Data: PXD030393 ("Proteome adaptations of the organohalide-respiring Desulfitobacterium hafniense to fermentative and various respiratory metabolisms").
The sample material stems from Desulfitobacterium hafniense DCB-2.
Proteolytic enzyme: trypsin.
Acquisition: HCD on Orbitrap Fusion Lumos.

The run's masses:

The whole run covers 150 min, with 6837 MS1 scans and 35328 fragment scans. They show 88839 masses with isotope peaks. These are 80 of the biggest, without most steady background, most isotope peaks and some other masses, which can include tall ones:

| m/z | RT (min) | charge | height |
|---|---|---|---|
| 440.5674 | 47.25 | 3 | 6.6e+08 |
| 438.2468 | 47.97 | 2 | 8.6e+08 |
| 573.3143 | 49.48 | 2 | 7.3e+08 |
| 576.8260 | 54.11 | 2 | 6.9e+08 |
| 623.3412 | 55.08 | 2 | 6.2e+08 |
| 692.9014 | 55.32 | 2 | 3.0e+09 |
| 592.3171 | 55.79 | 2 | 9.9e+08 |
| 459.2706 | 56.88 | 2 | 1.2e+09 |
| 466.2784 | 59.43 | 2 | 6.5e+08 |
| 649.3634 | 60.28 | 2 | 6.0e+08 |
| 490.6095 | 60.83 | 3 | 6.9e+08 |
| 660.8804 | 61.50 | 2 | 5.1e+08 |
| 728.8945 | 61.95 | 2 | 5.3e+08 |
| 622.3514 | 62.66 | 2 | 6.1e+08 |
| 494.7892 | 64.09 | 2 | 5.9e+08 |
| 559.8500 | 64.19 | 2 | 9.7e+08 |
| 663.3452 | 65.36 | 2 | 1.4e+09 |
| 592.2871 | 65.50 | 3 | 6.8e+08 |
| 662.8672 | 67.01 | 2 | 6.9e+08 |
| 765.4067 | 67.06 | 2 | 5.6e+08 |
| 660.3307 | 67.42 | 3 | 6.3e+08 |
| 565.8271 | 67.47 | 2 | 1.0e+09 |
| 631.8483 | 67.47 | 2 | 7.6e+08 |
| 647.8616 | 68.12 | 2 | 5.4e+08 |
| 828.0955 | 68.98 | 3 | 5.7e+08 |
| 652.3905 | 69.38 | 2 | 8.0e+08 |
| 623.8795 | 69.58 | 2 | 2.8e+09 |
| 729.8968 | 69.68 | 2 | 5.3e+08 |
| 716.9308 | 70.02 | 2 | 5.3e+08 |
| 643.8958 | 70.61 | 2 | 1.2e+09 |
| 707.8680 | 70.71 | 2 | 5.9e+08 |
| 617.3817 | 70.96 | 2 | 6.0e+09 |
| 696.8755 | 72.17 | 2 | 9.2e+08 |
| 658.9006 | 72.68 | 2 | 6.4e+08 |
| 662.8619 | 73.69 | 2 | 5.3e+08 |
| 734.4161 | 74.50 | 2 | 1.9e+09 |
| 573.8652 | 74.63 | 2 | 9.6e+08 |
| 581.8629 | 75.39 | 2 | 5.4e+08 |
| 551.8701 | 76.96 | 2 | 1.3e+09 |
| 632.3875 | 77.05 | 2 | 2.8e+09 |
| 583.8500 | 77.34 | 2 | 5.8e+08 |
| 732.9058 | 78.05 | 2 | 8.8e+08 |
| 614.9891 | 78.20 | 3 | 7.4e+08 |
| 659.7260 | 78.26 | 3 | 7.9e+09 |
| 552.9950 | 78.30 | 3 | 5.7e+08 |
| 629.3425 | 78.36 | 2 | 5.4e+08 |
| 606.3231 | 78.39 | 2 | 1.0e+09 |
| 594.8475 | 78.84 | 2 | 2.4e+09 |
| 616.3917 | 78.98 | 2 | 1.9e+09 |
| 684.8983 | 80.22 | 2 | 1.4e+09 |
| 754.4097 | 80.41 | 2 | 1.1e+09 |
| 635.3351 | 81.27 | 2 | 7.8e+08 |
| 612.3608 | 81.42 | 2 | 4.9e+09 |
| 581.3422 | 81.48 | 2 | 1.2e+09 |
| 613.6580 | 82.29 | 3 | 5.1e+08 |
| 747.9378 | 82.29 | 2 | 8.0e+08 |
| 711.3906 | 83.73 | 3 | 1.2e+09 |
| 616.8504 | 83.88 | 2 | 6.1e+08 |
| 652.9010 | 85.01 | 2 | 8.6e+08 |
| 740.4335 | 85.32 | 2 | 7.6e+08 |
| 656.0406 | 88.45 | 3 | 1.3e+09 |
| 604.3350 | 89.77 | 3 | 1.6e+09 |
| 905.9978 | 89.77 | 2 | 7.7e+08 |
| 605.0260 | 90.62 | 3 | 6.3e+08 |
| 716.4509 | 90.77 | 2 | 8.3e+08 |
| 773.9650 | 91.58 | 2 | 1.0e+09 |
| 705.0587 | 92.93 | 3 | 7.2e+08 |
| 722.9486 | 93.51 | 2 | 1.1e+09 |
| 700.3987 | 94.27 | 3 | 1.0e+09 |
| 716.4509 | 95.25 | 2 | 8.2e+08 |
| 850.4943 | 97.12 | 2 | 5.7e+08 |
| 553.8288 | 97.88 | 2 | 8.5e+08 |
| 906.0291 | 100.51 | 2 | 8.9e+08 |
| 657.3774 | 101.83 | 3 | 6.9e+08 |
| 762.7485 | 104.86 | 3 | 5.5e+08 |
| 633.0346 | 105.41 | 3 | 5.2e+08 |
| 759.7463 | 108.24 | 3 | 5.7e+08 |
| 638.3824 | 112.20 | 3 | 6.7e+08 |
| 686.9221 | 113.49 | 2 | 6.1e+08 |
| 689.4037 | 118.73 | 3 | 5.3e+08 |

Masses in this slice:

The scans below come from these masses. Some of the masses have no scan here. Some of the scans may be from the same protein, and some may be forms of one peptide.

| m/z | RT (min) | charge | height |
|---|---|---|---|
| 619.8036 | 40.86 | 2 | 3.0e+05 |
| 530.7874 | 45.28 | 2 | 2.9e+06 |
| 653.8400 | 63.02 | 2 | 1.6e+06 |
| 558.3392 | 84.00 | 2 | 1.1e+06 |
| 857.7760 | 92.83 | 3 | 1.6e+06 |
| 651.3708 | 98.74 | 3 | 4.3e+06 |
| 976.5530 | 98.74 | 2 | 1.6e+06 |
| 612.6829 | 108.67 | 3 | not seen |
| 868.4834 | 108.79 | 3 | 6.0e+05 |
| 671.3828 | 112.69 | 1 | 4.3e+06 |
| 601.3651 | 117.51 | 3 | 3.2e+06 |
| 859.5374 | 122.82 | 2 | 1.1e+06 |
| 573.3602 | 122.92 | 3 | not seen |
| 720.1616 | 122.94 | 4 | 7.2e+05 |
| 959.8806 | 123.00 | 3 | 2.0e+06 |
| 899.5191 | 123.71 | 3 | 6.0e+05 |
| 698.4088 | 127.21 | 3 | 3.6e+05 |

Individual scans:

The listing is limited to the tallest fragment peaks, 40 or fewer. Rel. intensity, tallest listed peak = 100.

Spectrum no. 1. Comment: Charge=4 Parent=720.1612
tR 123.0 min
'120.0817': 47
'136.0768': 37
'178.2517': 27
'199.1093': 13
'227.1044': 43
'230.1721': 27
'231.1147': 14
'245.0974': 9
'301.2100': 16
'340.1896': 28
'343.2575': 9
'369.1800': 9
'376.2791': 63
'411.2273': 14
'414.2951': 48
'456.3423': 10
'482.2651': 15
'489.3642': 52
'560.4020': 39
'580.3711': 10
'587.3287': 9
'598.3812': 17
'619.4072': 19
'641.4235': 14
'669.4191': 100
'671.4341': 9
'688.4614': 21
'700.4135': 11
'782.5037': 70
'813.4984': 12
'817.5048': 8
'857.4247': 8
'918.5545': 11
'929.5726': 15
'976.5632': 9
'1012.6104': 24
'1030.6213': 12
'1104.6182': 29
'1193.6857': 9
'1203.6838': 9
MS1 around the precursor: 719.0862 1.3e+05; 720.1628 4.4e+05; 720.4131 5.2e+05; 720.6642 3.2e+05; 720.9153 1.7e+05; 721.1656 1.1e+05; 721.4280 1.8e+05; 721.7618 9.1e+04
Hits:
- [+229.1629]-AIPSAIFTYPEIAAVGETEQALK[+229.1629] 0.99
Fragment assignments: b5 at 669.4191, b6 at 782.5037, y1 at 376.2791, y2 at 489.3642, b2 at 414.2951, Imm-F at 120.0817, int. PE at 227.1044, y3 at 560.4020, Imm-Y at 136.0768, y8 at 1104.6182, int. PEI at 340.1896, tag ion at 230.1721, b8-H2O at 1012.6104, y4 at 688.4614, b4 at 598.3812, b1 at 301.2100, int. PEIAA at 482.2651, b7 at 929.5726, int. PEIA at 411.2273, a5 at 641.4235, int. PE-CO at 199.1093, b8 at 1030.6213, y6 at 918.5545, b4-H2O at 580.3711, y4-NH3 at 671.4341, b9 at 1193.6857, y9 at 1203.6838, y5 at 817.5048

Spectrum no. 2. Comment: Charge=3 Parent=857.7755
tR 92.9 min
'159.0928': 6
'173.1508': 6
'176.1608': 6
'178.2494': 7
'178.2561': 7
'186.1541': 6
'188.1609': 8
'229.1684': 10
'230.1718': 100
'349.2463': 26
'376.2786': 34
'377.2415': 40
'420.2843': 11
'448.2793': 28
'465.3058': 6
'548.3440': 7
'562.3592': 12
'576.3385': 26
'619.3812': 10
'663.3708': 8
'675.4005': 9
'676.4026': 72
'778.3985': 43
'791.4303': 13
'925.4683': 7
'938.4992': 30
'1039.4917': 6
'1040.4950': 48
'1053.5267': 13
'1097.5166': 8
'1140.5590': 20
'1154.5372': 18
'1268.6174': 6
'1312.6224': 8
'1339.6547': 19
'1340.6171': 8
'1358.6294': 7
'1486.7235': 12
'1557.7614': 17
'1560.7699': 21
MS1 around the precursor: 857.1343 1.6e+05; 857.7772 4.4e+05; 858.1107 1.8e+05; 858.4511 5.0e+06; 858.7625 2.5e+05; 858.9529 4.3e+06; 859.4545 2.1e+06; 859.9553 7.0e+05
Hits:
- [+229.1629]-SVEHNPTSEM[+15.9949]GLALSEVADLAR 0.60
Fragment assignments: tag ion at 230.1718, b18-H2O²⁺ at 1040.4950, b5-H2O at 778.3985, y15-NH3 at 1560.7699, b10-NH3 at 1340.6171

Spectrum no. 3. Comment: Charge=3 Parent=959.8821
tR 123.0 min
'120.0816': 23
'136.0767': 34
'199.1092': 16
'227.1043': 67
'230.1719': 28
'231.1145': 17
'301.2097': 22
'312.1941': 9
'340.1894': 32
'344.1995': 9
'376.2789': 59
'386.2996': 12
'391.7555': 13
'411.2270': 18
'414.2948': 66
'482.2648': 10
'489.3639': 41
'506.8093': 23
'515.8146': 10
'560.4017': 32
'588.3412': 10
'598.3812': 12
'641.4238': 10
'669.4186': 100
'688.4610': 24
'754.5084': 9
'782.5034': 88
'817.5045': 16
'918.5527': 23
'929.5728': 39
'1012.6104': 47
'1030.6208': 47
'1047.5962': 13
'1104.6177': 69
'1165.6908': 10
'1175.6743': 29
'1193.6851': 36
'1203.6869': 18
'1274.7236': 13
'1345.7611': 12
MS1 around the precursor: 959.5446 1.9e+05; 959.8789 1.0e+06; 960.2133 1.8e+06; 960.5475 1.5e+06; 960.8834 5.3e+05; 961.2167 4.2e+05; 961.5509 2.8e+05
Same neutral mass as scan 1, in a different charge state and at about the same time. Shared peaks include that scan's y1, y2, y3, y4, y5, y6, y8 and y9.
Hits:
- [+229.1629]-AIPSAIFTYPEIAAVGETEQALK[+229.1629] 0.99
Fragment assignments: b5 at 669.4186, b6 at 782.5034, y8 at 1104.6177, int. PE at 227.1043, b2 at 414.2948, y1 at 376.2789, b8-H2O at 1012.6104, b8 at 1030.6208, y2 at 489.3639, b7 at 929.5728, b9 at 1193.6851, Imm-Y at 136.0767, y3 at 560.4017, int. PEI at 340.1894, b9-H2O at 1175.6743, tag ion at 230.1719, y4 at 688.4610, Imm-F at 120.0816, y6 at 918.5527, b1 at 301.2097, y9 at 1203.6869, int. PEIA at 411.2270, int. PE-CO at 199.1092, y5 at 817.5045, y7 at 1047.5962, y10 at 1274.7236, b4 at 598.3812, a2 at 386.2996, y11 at 1345.7611, a5 at 641.4238, a9 at 1165.6908, int. PEIAA at 482.2648, a6 at 754.5084

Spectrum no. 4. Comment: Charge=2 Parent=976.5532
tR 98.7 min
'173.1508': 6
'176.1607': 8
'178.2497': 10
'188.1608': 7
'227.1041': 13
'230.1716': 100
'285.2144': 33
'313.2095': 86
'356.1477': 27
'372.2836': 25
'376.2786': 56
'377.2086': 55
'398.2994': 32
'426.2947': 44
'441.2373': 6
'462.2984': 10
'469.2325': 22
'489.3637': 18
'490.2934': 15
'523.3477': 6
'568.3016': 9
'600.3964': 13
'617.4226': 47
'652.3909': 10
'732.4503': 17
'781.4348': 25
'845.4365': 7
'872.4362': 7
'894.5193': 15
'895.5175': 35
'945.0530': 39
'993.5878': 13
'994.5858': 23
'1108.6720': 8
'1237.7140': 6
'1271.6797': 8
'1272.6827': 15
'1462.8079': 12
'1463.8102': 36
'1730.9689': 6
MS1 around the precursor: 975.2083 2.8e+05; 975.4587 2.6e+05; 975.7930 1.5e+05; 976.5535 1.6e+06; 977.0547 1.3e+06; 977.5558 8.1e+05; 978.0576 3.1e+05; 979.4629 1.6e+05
Hits:
- [+229.1629]-M[+15.9949]IPEEIVYDQIK[+229.1629] 0.99
Fragment assignments: tag ion at 230.1716, y1 at 376.2786, b1 at 377.2086, y3 at 617.4226, b2-CH4SO at 426.2947, y5 at 895.5175, int. PEE at 356.1477, b5-CH4SO at 781.4348, y6 at 994.5858, int. IPEE at 469.2325, y2 at 489.3637, y4 at 732.4503, b6-CH4SO at 894.5193, b2 at 490.2934, b7-CH4SO at 993.5878, y3-NH3 at 600.3964, y10 at 1462.8079, a2 at 462.2984, b4-CH4SO at 652.3909, int. PEEIV at 568.3016, b9-CH4SO at 1271.6797, b5 at 845.4365, b3-CH4SO at 523.3477

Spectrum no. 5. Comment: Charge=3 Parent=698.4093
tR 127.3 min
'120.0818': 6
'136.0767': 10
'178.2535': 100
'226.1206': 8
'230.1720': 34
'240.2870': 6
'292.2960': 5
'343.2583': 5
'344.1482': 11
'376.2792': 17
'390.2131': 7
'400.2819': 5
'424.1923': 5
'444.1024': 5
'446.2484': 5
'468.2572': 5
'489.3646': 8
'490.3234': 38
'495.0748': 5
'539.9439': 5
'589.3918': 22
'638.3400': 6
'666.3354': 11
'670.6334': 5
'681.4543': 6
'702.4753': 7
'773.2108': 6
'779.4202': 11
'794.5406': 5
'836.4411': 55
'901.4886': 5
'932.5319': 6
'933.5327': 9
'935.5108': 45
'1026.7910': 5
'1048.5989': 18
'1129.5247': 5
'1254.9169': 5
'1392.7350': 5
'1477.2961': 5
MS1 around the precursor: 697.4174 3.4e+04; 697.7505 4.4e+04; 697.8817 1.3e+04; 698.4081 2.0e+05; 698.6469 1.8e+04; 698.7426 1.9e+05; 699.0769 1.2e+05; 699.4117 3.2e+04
Hits:
- [+229.1629]-SEGYLGVLIDDLVNK[+229.1629] 0.99
Fragment assignments: b6 at 836.4411, b7 at 935.5108, y2 at 490.3234, tag ion at 230.1720, y3 at 589.3918, b8 at 1048.5989, y1 at 376.2792, b4 at 666.3354, int. IDD at 344.1482, b5 at 779.4202, Imm-Y at 136.0767, y4 at 702.4753, a4 at 638.3400, y6 at 932.5319, b2 at 446.2484

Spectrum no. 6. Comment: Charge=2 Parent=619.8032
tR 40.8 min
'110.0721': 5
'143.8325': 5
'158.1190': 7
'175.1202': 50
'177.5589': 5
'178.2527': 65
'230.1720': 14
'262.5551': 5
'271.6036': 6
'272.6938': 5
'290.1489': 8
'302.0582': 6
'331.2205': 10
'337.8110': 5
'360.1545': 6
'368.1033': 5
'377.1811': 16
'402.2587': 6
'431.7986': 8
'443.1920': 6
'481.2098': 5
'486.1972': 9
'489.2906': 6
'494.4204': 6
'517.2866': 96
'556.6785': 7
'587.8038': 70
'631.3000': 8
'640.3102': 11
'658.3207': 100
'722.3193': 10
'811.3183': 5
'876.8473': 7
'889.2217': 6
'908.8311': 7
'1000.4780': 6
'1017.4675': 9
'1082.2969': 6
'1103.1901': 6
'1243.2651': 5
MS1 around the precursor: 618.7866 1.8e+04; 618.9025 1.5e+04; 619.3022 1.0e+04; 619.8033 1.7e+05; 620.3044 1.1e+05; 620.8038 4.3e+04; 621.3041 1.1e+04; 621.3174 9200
Hits:
- [+229.1629]-TADPM[+15.9949]TSDR 0.80
- [+229.1629]-TADP[+15.9949]MTSDR 0.20
The fragments leave the site open.
Fragment assignments under the best match: y6-CH4SO at 658.3207, b3 at 517.2866, precursor-CH4SO²⁺ at 587.8038, y1 at 175.1202, y3 at 377.1811, tag ion at 230.1720, y6 at 722.3193, b1 at 331.2205, y2 at 290.1489, b2 at 402.2587, y3-NH3 at 360.1545, a3 at 489.2906

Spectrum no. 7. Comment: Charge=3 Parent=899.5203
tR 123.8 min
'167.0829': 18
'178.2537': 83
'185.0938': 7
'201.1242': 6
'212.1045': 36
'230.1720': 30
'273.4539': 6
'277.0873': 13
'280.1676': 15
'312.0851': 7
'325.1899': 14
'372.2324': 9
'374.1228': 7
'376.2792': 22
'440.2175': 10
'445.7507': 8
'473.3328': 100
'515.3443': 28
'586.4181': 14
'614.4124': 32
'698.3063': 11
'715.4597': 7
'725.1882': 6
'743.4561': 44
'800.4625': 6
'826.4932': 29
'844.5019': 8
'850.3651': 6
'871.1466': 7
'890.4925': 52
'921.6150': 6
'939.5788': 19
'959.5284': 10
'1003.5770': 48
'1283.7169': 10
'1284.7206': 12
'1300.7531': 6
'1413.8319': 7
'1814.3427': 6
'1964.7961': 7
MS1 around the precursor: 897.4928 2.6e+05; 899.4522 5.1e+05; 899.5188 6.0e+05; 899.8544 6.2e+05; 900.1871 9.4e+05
Hits:
- [+229.1629]-VSVVEM[+15.9949]LPSLLPNIDEEIPK[+229.1629] 0.99
Fragment assignments: y2 at 473.3328, b6 at 890.4925, b7 at 1003.5770, b5 at 743.4561, int. PN at 212.1045, b4 at 614.4124, tag ion at 230.1720, y5-H2O at 826.4932, b3 at 515.3443, y1 at 376.2792, b7-CH4SO at 939.5788, int. PS-H2O at 167.0829, int. LPN at 325.1899, y3 at 586.4181, int. EM[+15.9949] at 277.0873, y9 isotope at 1284.7206, int. PNIDEE at 698.3063, int. PNID at 440.2175, y6 at 959.5284, y9 at 1283.7169, y5 at 844.5019, b11 at 1413.8319, int. DEE at 374.1228, y4 at 715.4597, int. PS at 185.0938, int. SL at 201.1242, b10 at 1300.7531

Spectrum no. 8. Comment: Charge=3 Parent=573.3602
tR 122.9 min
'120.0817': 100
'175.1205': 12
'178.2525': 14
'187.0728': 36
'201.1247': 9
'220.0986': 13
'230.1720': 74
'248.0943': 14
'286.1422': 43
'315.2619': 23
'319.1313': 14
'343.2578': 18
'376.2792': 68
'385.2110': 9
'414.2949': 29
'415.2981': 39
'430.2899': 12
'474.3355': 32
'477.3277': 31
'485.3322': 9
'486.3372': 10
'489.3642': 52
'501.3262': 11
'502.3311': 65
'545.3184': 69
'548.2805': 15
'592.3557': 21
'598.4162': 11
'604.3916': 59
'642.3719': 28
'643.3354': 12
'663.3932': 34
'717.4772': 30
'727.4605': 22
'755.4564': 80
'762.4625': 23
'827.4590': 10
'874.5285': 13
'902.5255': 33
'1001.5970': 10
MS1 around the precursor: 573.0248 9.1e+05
Hits:
- [+229.1629]-TVDPLFVLDLK[+229.1629] 0.99
Fragment assignments: Imm-F at 120.0817, b5 at 755.4564, tag ion at 230.1720, b3 at 545.3184, y1 at 376.2792, y3 at 604.3916, y2 at 489.3642, b6 at 902.5255, y4 at 717.4772, b4 at 642.3719, a5 at 727.4605, a6 at 874.5285, b2 at 430.2899, b7 at 1001.5970

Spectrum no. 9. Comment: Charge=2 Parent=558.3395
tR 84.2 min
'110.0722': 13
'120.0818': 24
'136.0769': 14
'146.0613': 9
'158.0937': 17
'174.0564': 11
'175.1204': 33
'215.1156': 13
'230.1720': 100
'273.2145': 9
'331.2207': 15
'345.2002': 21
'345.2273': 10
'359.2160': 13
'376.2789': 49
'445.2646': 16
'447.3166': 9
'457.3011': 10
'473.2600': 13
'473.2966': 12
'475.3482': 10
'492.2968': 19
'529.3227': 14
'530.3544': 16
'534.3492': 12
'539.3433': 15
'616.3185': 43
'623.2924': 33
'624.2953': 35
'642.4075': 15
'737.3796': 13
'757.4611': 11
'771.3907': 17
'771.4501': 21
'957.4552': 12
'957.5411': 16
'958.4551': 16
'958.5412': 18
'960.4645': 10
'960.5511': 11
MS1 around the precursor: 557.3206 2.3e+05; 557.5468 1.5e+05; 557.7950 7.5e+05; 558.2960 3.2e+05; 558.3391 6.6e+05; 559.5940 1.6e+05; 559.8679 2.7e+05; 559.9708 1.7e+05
Hits:
- [+229.1629]-ELGLELGR 0.98
Fragment assignments: tag ion at 230.1720, y1 at 175.1204, b5 at 771.4501, y1-NH3 at 158.0937, b4 at 642.4075, a1 at 331.2207, b3 at 529.3227, b1 at 359.2160, y2-NH3 at 215.1156, y7 at 757.4611, y3 at 345.2273

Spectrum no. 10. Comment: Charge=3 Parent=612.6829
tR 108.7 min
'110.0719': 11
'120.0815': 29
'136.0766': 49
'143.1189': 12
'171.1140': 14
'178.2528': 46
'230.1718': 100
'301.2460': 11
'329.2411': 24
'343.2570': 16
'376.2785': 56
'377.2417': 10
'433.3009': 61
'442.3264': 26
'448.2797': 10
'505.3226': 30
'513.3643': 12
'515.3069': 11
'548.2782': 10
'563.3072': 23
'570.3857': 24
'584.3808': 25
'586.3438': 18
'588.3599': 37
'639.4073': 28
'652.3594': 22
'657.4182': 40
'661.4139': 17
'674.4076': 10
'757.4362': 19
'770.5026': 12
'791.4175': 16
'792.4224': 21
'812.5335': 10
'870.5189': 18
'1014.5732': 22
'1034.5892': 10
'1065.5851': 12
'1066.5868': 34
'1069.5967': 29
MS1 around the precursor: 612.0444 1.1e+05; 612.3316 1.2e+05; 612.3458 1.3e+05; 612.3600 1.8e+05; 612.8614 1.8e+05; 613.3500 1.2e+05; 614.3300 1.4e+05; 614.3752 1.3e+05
Hits:
- [+229.1629]-VIQSIEDAVM[+15.9949]EK[+229.1629] 0.99
Fragment assignments: tag ion at 230.1718, y1 at 376.2785, b4 at 657.4182, y3-CH4SO at 588.3599, y2 at 505.3226, b4-H2O at 639.4073, b2 at 442.3264, b3 at 570.3857, b1 at 329.2411, y3 at 652.3594, b7 at 1014.5732, b5 at 770.5026, a1 at 301.2460

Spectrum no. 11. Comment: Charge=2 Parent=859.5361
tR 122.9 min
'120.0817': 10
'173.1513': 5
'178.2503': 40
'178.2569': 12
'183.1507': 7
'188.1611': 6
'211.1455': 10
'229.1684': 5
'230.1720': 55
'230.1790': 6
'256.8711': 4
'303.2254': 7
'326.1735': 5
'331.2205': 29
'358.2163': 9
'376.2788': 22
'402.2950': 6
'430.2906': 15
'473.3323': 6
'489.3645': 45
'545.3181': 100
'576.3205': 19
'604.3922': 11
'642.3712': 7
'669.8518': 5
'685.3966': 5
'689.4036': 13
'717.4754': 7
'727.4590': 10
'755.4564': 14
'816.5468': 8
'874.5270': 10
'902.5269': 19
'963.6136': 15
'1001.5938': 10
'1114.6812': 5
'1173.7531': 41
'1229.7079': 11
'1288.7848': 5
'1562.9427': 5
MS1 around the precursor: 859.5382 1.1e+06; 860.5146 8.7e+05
The same neutral mass as scan 8, in a different charge state and at about the same time. The peaks in common include scan 8's b4, b5, b6, b7, y1, y2, y3 and y4.
Hits:
- [+229.1629]-TVDPLFVLDLK[+229.1629] 0.99
Fragment assignments: b3 at 545.3181, tag ion at 230.1720, y2 at 489.3645, y8 at 1173.7531, b1 at 331.2205, y1 at 376.2788, b6 at 902.5269, y6 at 963.6136, b2 at 430.2906, b5 at 755.4564, b9 at 1229.7079, y3 at 604.3922, b7 at 1001.5938, Imm-F at 120.0817, a5 at 727.4590, int. PL at 211.1455, a6 at 874.5270, int. PLF at 358.2163, y5 at 816.5468, b4 at 642.3712, int. PL-CO at 183.1507, a1 at 303.2254, y4 at 717.4754, a2 at 402.2950, b8 at 1114.6812, int. DPL at 326.1735, int. PLFVLD at 685.3966, y9 at 1288.7848

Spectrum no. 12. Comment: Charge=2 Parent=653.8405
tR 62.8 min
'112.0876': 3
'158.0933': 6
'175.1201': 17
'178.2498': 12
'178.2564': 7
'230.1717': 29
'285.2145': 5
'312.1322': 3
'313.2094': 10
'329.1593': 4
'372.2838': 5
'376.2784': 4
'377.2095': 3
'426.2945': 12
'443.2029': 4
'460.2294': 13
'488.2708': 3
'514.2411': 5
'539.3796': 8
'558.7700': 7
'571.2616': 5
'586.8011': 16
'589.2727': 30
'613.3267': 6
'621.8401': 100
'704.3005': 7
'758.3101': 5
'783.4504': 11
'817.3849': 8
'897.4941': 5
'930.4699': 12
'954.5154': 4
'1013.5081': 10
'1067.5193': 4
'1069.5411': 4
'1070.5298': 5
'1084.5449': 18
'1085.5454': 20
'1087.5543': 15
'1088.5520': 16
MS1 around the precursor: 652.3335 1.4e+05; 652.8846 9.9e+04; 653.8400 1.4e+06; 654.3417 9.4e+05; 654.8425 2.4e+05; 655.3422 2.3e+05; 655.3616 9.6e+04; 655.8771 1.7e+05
Hits:
- [+229.1629]-M[+15.9949]LLDENGNR 0.99
Fragment assignments: precursor-CH4SO²⁺ at 621.8401, y5 at 589.2727, tag ion at 230.1717, y1 at 175.1201, y4 at 460.2294, y8 at 930.4699, b2-CH4SO at 426.2945, b5-CH4SO at 783.4504, b3-CH4SO at 539.3796, y7 at 817.3849, y6 at 704.3005, y1-NH3 at 158.0933, y5-H2O at 571.2616, b6-CH4SO at 897.4941, b7-CH4SO at 954.5154, y3-NH3 at 329.1593, y4-NH3 at 443.2029, b1 at 377.2095, Imm-R-NH3 at 112.0876

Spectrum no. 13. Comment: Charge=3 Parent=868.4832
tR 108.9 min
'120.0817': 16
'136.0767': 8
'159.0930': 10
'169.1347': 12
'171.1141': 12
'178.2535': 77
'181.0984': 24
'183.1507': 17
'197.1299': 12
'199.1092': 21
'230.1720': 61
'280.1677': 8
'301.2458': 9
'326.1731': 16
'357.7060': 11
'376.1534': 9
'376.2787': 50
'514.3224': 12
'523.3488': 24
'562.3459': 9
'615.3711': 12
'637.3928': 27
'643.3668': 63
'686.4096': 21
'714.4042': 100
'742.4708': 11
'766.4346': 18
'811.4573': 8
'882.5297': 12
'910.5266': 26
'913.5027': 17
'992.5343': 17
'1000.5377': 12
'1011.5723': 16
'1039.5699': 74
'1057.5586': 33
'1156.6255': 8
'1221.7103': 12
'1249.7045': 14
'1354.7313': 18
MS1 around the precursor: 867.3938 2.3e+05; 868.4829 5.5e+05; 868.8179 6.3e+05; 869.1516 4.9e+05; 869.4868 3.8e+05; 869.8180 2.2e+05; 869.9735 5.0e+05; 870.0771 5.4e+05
Hits:
- [+229.1629]-VGQEAPVEPLPTVGSFENFK[+229.1629] 0.99
Fragment assignments: b5 at 714.4042, b8 at 1039.5699, b4 at 643.3668, tag ion at 230.1720, y1 at 376.2787, y7 at 1057.5586, y3 at 637.3928, b7 at 910.5266, int. PT-H2O at 181.0984, y2 at 523.3488, a5 at 686.4096, int. PT at 199.1092, y10 at 1354.7313, y4 at 766.4346, y5 at 913.5027, a8 at 1011.5723, Imm-F at 120.0817, int. PVE at 326.1731, b10 at 1249.7045, a4 at 615.3711, b3 at 514.3224, int. PT-CO at 171.1141, int. PV-CO at 169.1347, a10 at 1221.7103, a7 at 882.5297, int. PV at 197.1299, y6 at 1000.5377, a1 at 301.2458, y8 at 1156.6255, b6 at 811.4573

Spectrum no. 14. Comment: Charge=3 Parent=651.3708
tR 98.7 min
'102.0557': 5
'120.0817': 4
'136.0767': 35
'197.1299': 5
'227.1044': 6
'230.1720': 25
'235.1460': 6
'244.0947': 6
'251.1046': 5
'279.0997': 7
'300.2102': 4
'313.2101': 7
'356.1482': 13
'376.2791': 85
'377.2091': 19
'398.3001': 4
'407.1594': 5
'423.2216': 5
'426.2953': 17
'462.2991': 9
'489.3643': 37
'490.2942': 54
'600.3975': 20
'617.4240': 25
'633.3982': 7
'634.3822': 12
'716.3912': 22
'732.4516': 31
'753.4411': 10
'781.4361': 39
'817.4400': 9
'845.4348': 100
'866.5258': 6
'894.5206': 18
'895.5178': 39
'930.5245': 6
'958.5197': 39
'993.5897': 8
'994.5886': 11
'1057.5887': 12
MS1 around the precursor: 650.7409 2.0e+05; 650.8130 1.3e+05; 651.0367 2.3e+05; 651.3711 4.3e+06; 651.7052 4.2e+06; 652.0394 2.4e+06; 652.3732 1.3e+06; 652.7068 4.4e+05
Same neutral mass as scan 4, in a different charge state and at about the same time. Recurring here: scan 4's b2, b5, y1, y2, y3, y4, y5 and y6.
Hits:
- [+229.1629]-M[+15.9949]IPEEIVYDQIK[+229.1629] 0.99
Fragment assignments: b5 at 845.4348, y1 at 376.2791, b2 at 490.2942, b5-CH4SO at 781.4361, b6 at 958.5197, y5 at 895.5178, y2 at 489.3643, Imm-Y at 136.0767, y4 at 732.4516, y3 at 617.4240, tag ion at 230.1720, b4 at 716.3912, y3-NH3 at 600.3975, b1 at 377.2091, b6-CH4SO at 894.5206, b2-CH4SO at 426.2953, int. PEE at 356.1482, b7 at 1057.5887, y6 at 994.5886, a5 at 817.4400, a2 at 462.2991, b7-CH4SO at 993.5897, int. YD at 279.0997, a6 at 930.5245, int. PE at 227.1044, int. DQ at 244.0947, int. YDQ at 407.1594, Imm-E at 102.0557, int. YD-CO at 251.1046

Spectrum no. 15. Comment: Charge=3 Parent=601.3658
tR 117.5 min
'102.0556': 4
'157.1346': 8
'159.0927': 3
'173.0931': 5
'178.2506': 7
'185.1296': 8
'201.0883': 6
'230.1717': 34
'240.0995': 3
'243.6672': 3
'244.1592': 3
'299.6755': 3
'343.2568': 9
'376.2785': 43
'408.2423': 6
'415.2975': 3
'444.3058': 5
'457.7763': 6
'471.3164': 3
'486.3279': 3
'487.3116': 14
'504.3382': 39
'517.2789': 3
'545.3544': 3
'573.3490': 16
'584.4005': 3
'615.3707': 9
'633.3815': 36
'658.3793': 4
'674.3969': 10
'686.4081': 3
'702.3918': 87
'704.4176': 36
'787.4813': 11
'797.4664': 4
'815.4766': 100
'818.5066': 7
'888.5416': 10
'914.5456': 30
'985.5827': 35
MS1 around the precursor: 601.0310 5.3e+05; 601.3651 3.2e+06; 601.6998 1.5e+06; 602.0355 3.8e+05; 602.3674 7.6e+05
Hits:
- [+229.1629]-LTEELVALAEQK[+229.1629] 0.99
Fragment assignments: b5 at 815.4766, b4 at 702.3918, y1 at 376.2785, y2 at 504.3382, y3 at 633.3815, y4 at 704.4176, b7 at 985.5827, tag ion at 230.1717, b6 at 914.5456, b3 at 573.3490, y2-NH3 at 487.3116, a5 at 787.4813, y6 at 888.5416, a4 at 674.3969, b1 at 343.2568, y9²⁺ at 615.3707, int. AL at 185.1296, int. AL-CO at 157.1346, int. AE at 201.0883, int. AE-CO at 173.0931, b2 at 444.3058, Imm-E at 102.0556, b5-H2O at 797.4664, y2-H2O at 486.3279, y2-NH3²⁺ at 244.1592, y4-H2O at 686.4081, a3 at 545.3544

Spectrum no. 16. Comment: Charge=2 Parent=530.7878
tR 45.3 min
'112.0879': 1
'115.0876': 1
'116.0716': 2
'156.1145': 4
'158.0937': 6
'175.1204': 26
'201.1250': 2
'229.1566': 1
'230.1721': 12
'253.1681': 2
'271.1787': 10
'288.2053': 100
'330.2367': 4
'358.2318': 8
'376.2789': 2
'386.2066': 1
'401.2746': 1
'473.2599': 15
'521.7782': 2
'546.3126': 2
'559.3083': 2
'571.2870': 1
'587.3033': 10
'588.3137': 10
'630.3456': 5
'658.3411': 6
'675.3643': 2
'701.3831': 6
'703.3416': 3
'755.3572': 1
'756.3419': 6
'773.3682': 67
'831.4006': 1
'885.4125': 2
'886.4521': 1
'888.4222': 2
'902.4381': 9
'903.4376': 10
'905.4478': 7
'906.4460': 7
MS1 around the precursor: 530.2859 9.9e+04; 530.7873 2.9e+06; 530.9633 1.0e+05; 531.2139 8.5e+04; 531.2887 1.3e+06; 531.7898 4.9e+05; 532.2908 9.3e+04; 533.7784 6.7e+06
Hits:
- [+229.1629]-QDNADLR 0.99
Fragment assignments: y2 at 288.2053, b5 at 773.3682, y1 at 175.1204, b2 at 473.2599, tag ion at 230.1721, y5 at 588.3137, b3 at 587.3033, y2-NH3 at 271.1787, b1 at 358.2318, b4 at 658.3411, y1-NH3 at 158.0937, b5-NH3 at 756.3419, a4 at 630.3456, a1 at 330.2367, y6 at 703.3416, precursor-H2O²⁺ at 521.7782, a3 at 559.3083, Imm-R-NH3 at 112.0879, y5-NH3 at 571.2870, b6 at 886.4521, b5-H2O at 755.3572, y3-NH3 at 386.2066

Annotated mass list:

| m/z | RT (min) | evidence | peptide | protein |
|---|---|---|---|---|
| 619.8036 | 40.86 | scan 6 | [+229.1629]-TADPM[+15.9949]TSDR (site uncertain) | Pyruvate phosphate dikinase PEP/pyruvate-binding (B8G2G2) |
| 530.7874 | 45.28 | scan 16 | [+229.1629]-QDNADLR | mnmG |
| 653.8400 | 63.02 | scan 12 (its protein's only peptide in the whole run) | [+229.1629]-M[+15.9949]LLDENGNR | Type I phosphodiesterase/nucleotide pyrophosphatase (B8FV45) (rests on one peptide) |
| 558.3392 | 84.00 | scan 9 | [+229.1629]-ELGLELGR | mnmG |
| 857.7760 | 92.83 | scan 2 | [+229.1629]-SVEHNPTSEM[+15.9949]GLALSEVADLAR (uncertain) | Pyruvate phosphate dikinase PEP/pyruvate-binding (B8G2G2), if the peptide is right |
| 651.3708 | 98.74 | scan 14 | [+229.1629]-M[+15.9949]IPEEIVYDQIK[+229.1629] | mnmG |
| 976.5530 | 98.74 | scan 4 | [+229.1629]-M[+15.9949]IPEEIVYDQIK[+229.1629] | mnmG |
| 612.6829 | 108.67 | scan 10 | [+229.1629]-VIQSIEDAVM[+15.9949]EK[+229.1629] | Pyruvate phosphate dikinase PEP/pyruvate-binding (B8G2G2) |
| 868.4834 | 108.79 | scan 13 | [+229.1629]-VGQEAPVEPLPTVGSFENFK[+229.1629] | Secreted protein (B8FQ22) |
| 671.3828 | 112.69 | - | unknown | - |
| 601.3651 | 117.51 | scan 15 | [+229.1629]-LTEELVALAEQK[+229.1629] | Pyruvate phosphate dikinase PEP/pyruvate-binding (B8G2G2) |
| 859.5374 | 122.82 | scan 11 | [+229.1629]-TVDPLFVLDLK[+229.1629] | Secreted protein (B8FQ22) |
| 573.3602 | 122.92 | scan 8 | [+229.1629]-TVDPLFVLDLK[+229.1629] | Secreted protein (B8FQ22) |
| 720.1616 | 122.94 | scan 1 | [+229.1629]-AIPSAIFTYPEIAAVGETEQALK[+229.1629] | Dihydrolipoyl dehydrogenase (B8FT67) |
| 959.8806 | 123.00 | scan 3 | [+229.1629]-AIPSAIFTYPEIAAVGETEQALK[+229.1629] | Dihydrolipoyl dehydrogenase (B8FT67) |
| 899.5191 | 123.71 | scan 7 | [+229.1629]-VSVVEM[+15.9949]LPSLLPNIDEEIPK[+229.1629] | Dihydrolipoyl dehydrogenase (B8FT67) |
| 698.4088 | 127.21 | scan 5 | [+229.1629]-SEGYLGVLIDDLVNK[+229.1629] | mnmG |

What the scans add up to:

- Scans 1, 3 and 7: 2 peptides of Dihydrolipoyl dehydrogenase (Dhaf_4074, B8FT67). These scans cover residues 197-216 and 341-363 of its 461 residues.
- Scans 4, 5, 9, 14 and 16: 4 peptides of tRNA uridine 5-carboxymethylaminomethyl modification enzyme MnmG (mnmG, B8G0L2). These scans cover residues 190-197, 412-426, 447-453 and 575-586 of its 637 residues.
- Scans 6, 10 and 15: 3 peptides of Pyruvate phosphate dikinase PEP/pyruvate-binding (Dhaf_3294, B8G2G2). These scans cover residues 188-196, 604-615 and 752-763 of its 837 residues. Scan 2 may belong here too.
- Scans 8, 11 and 13: 2 peptides of Secreted protein (Dhaf_3465, B8FQ22). These scans cover residues 45-64 and 464-474 of its 690 residues.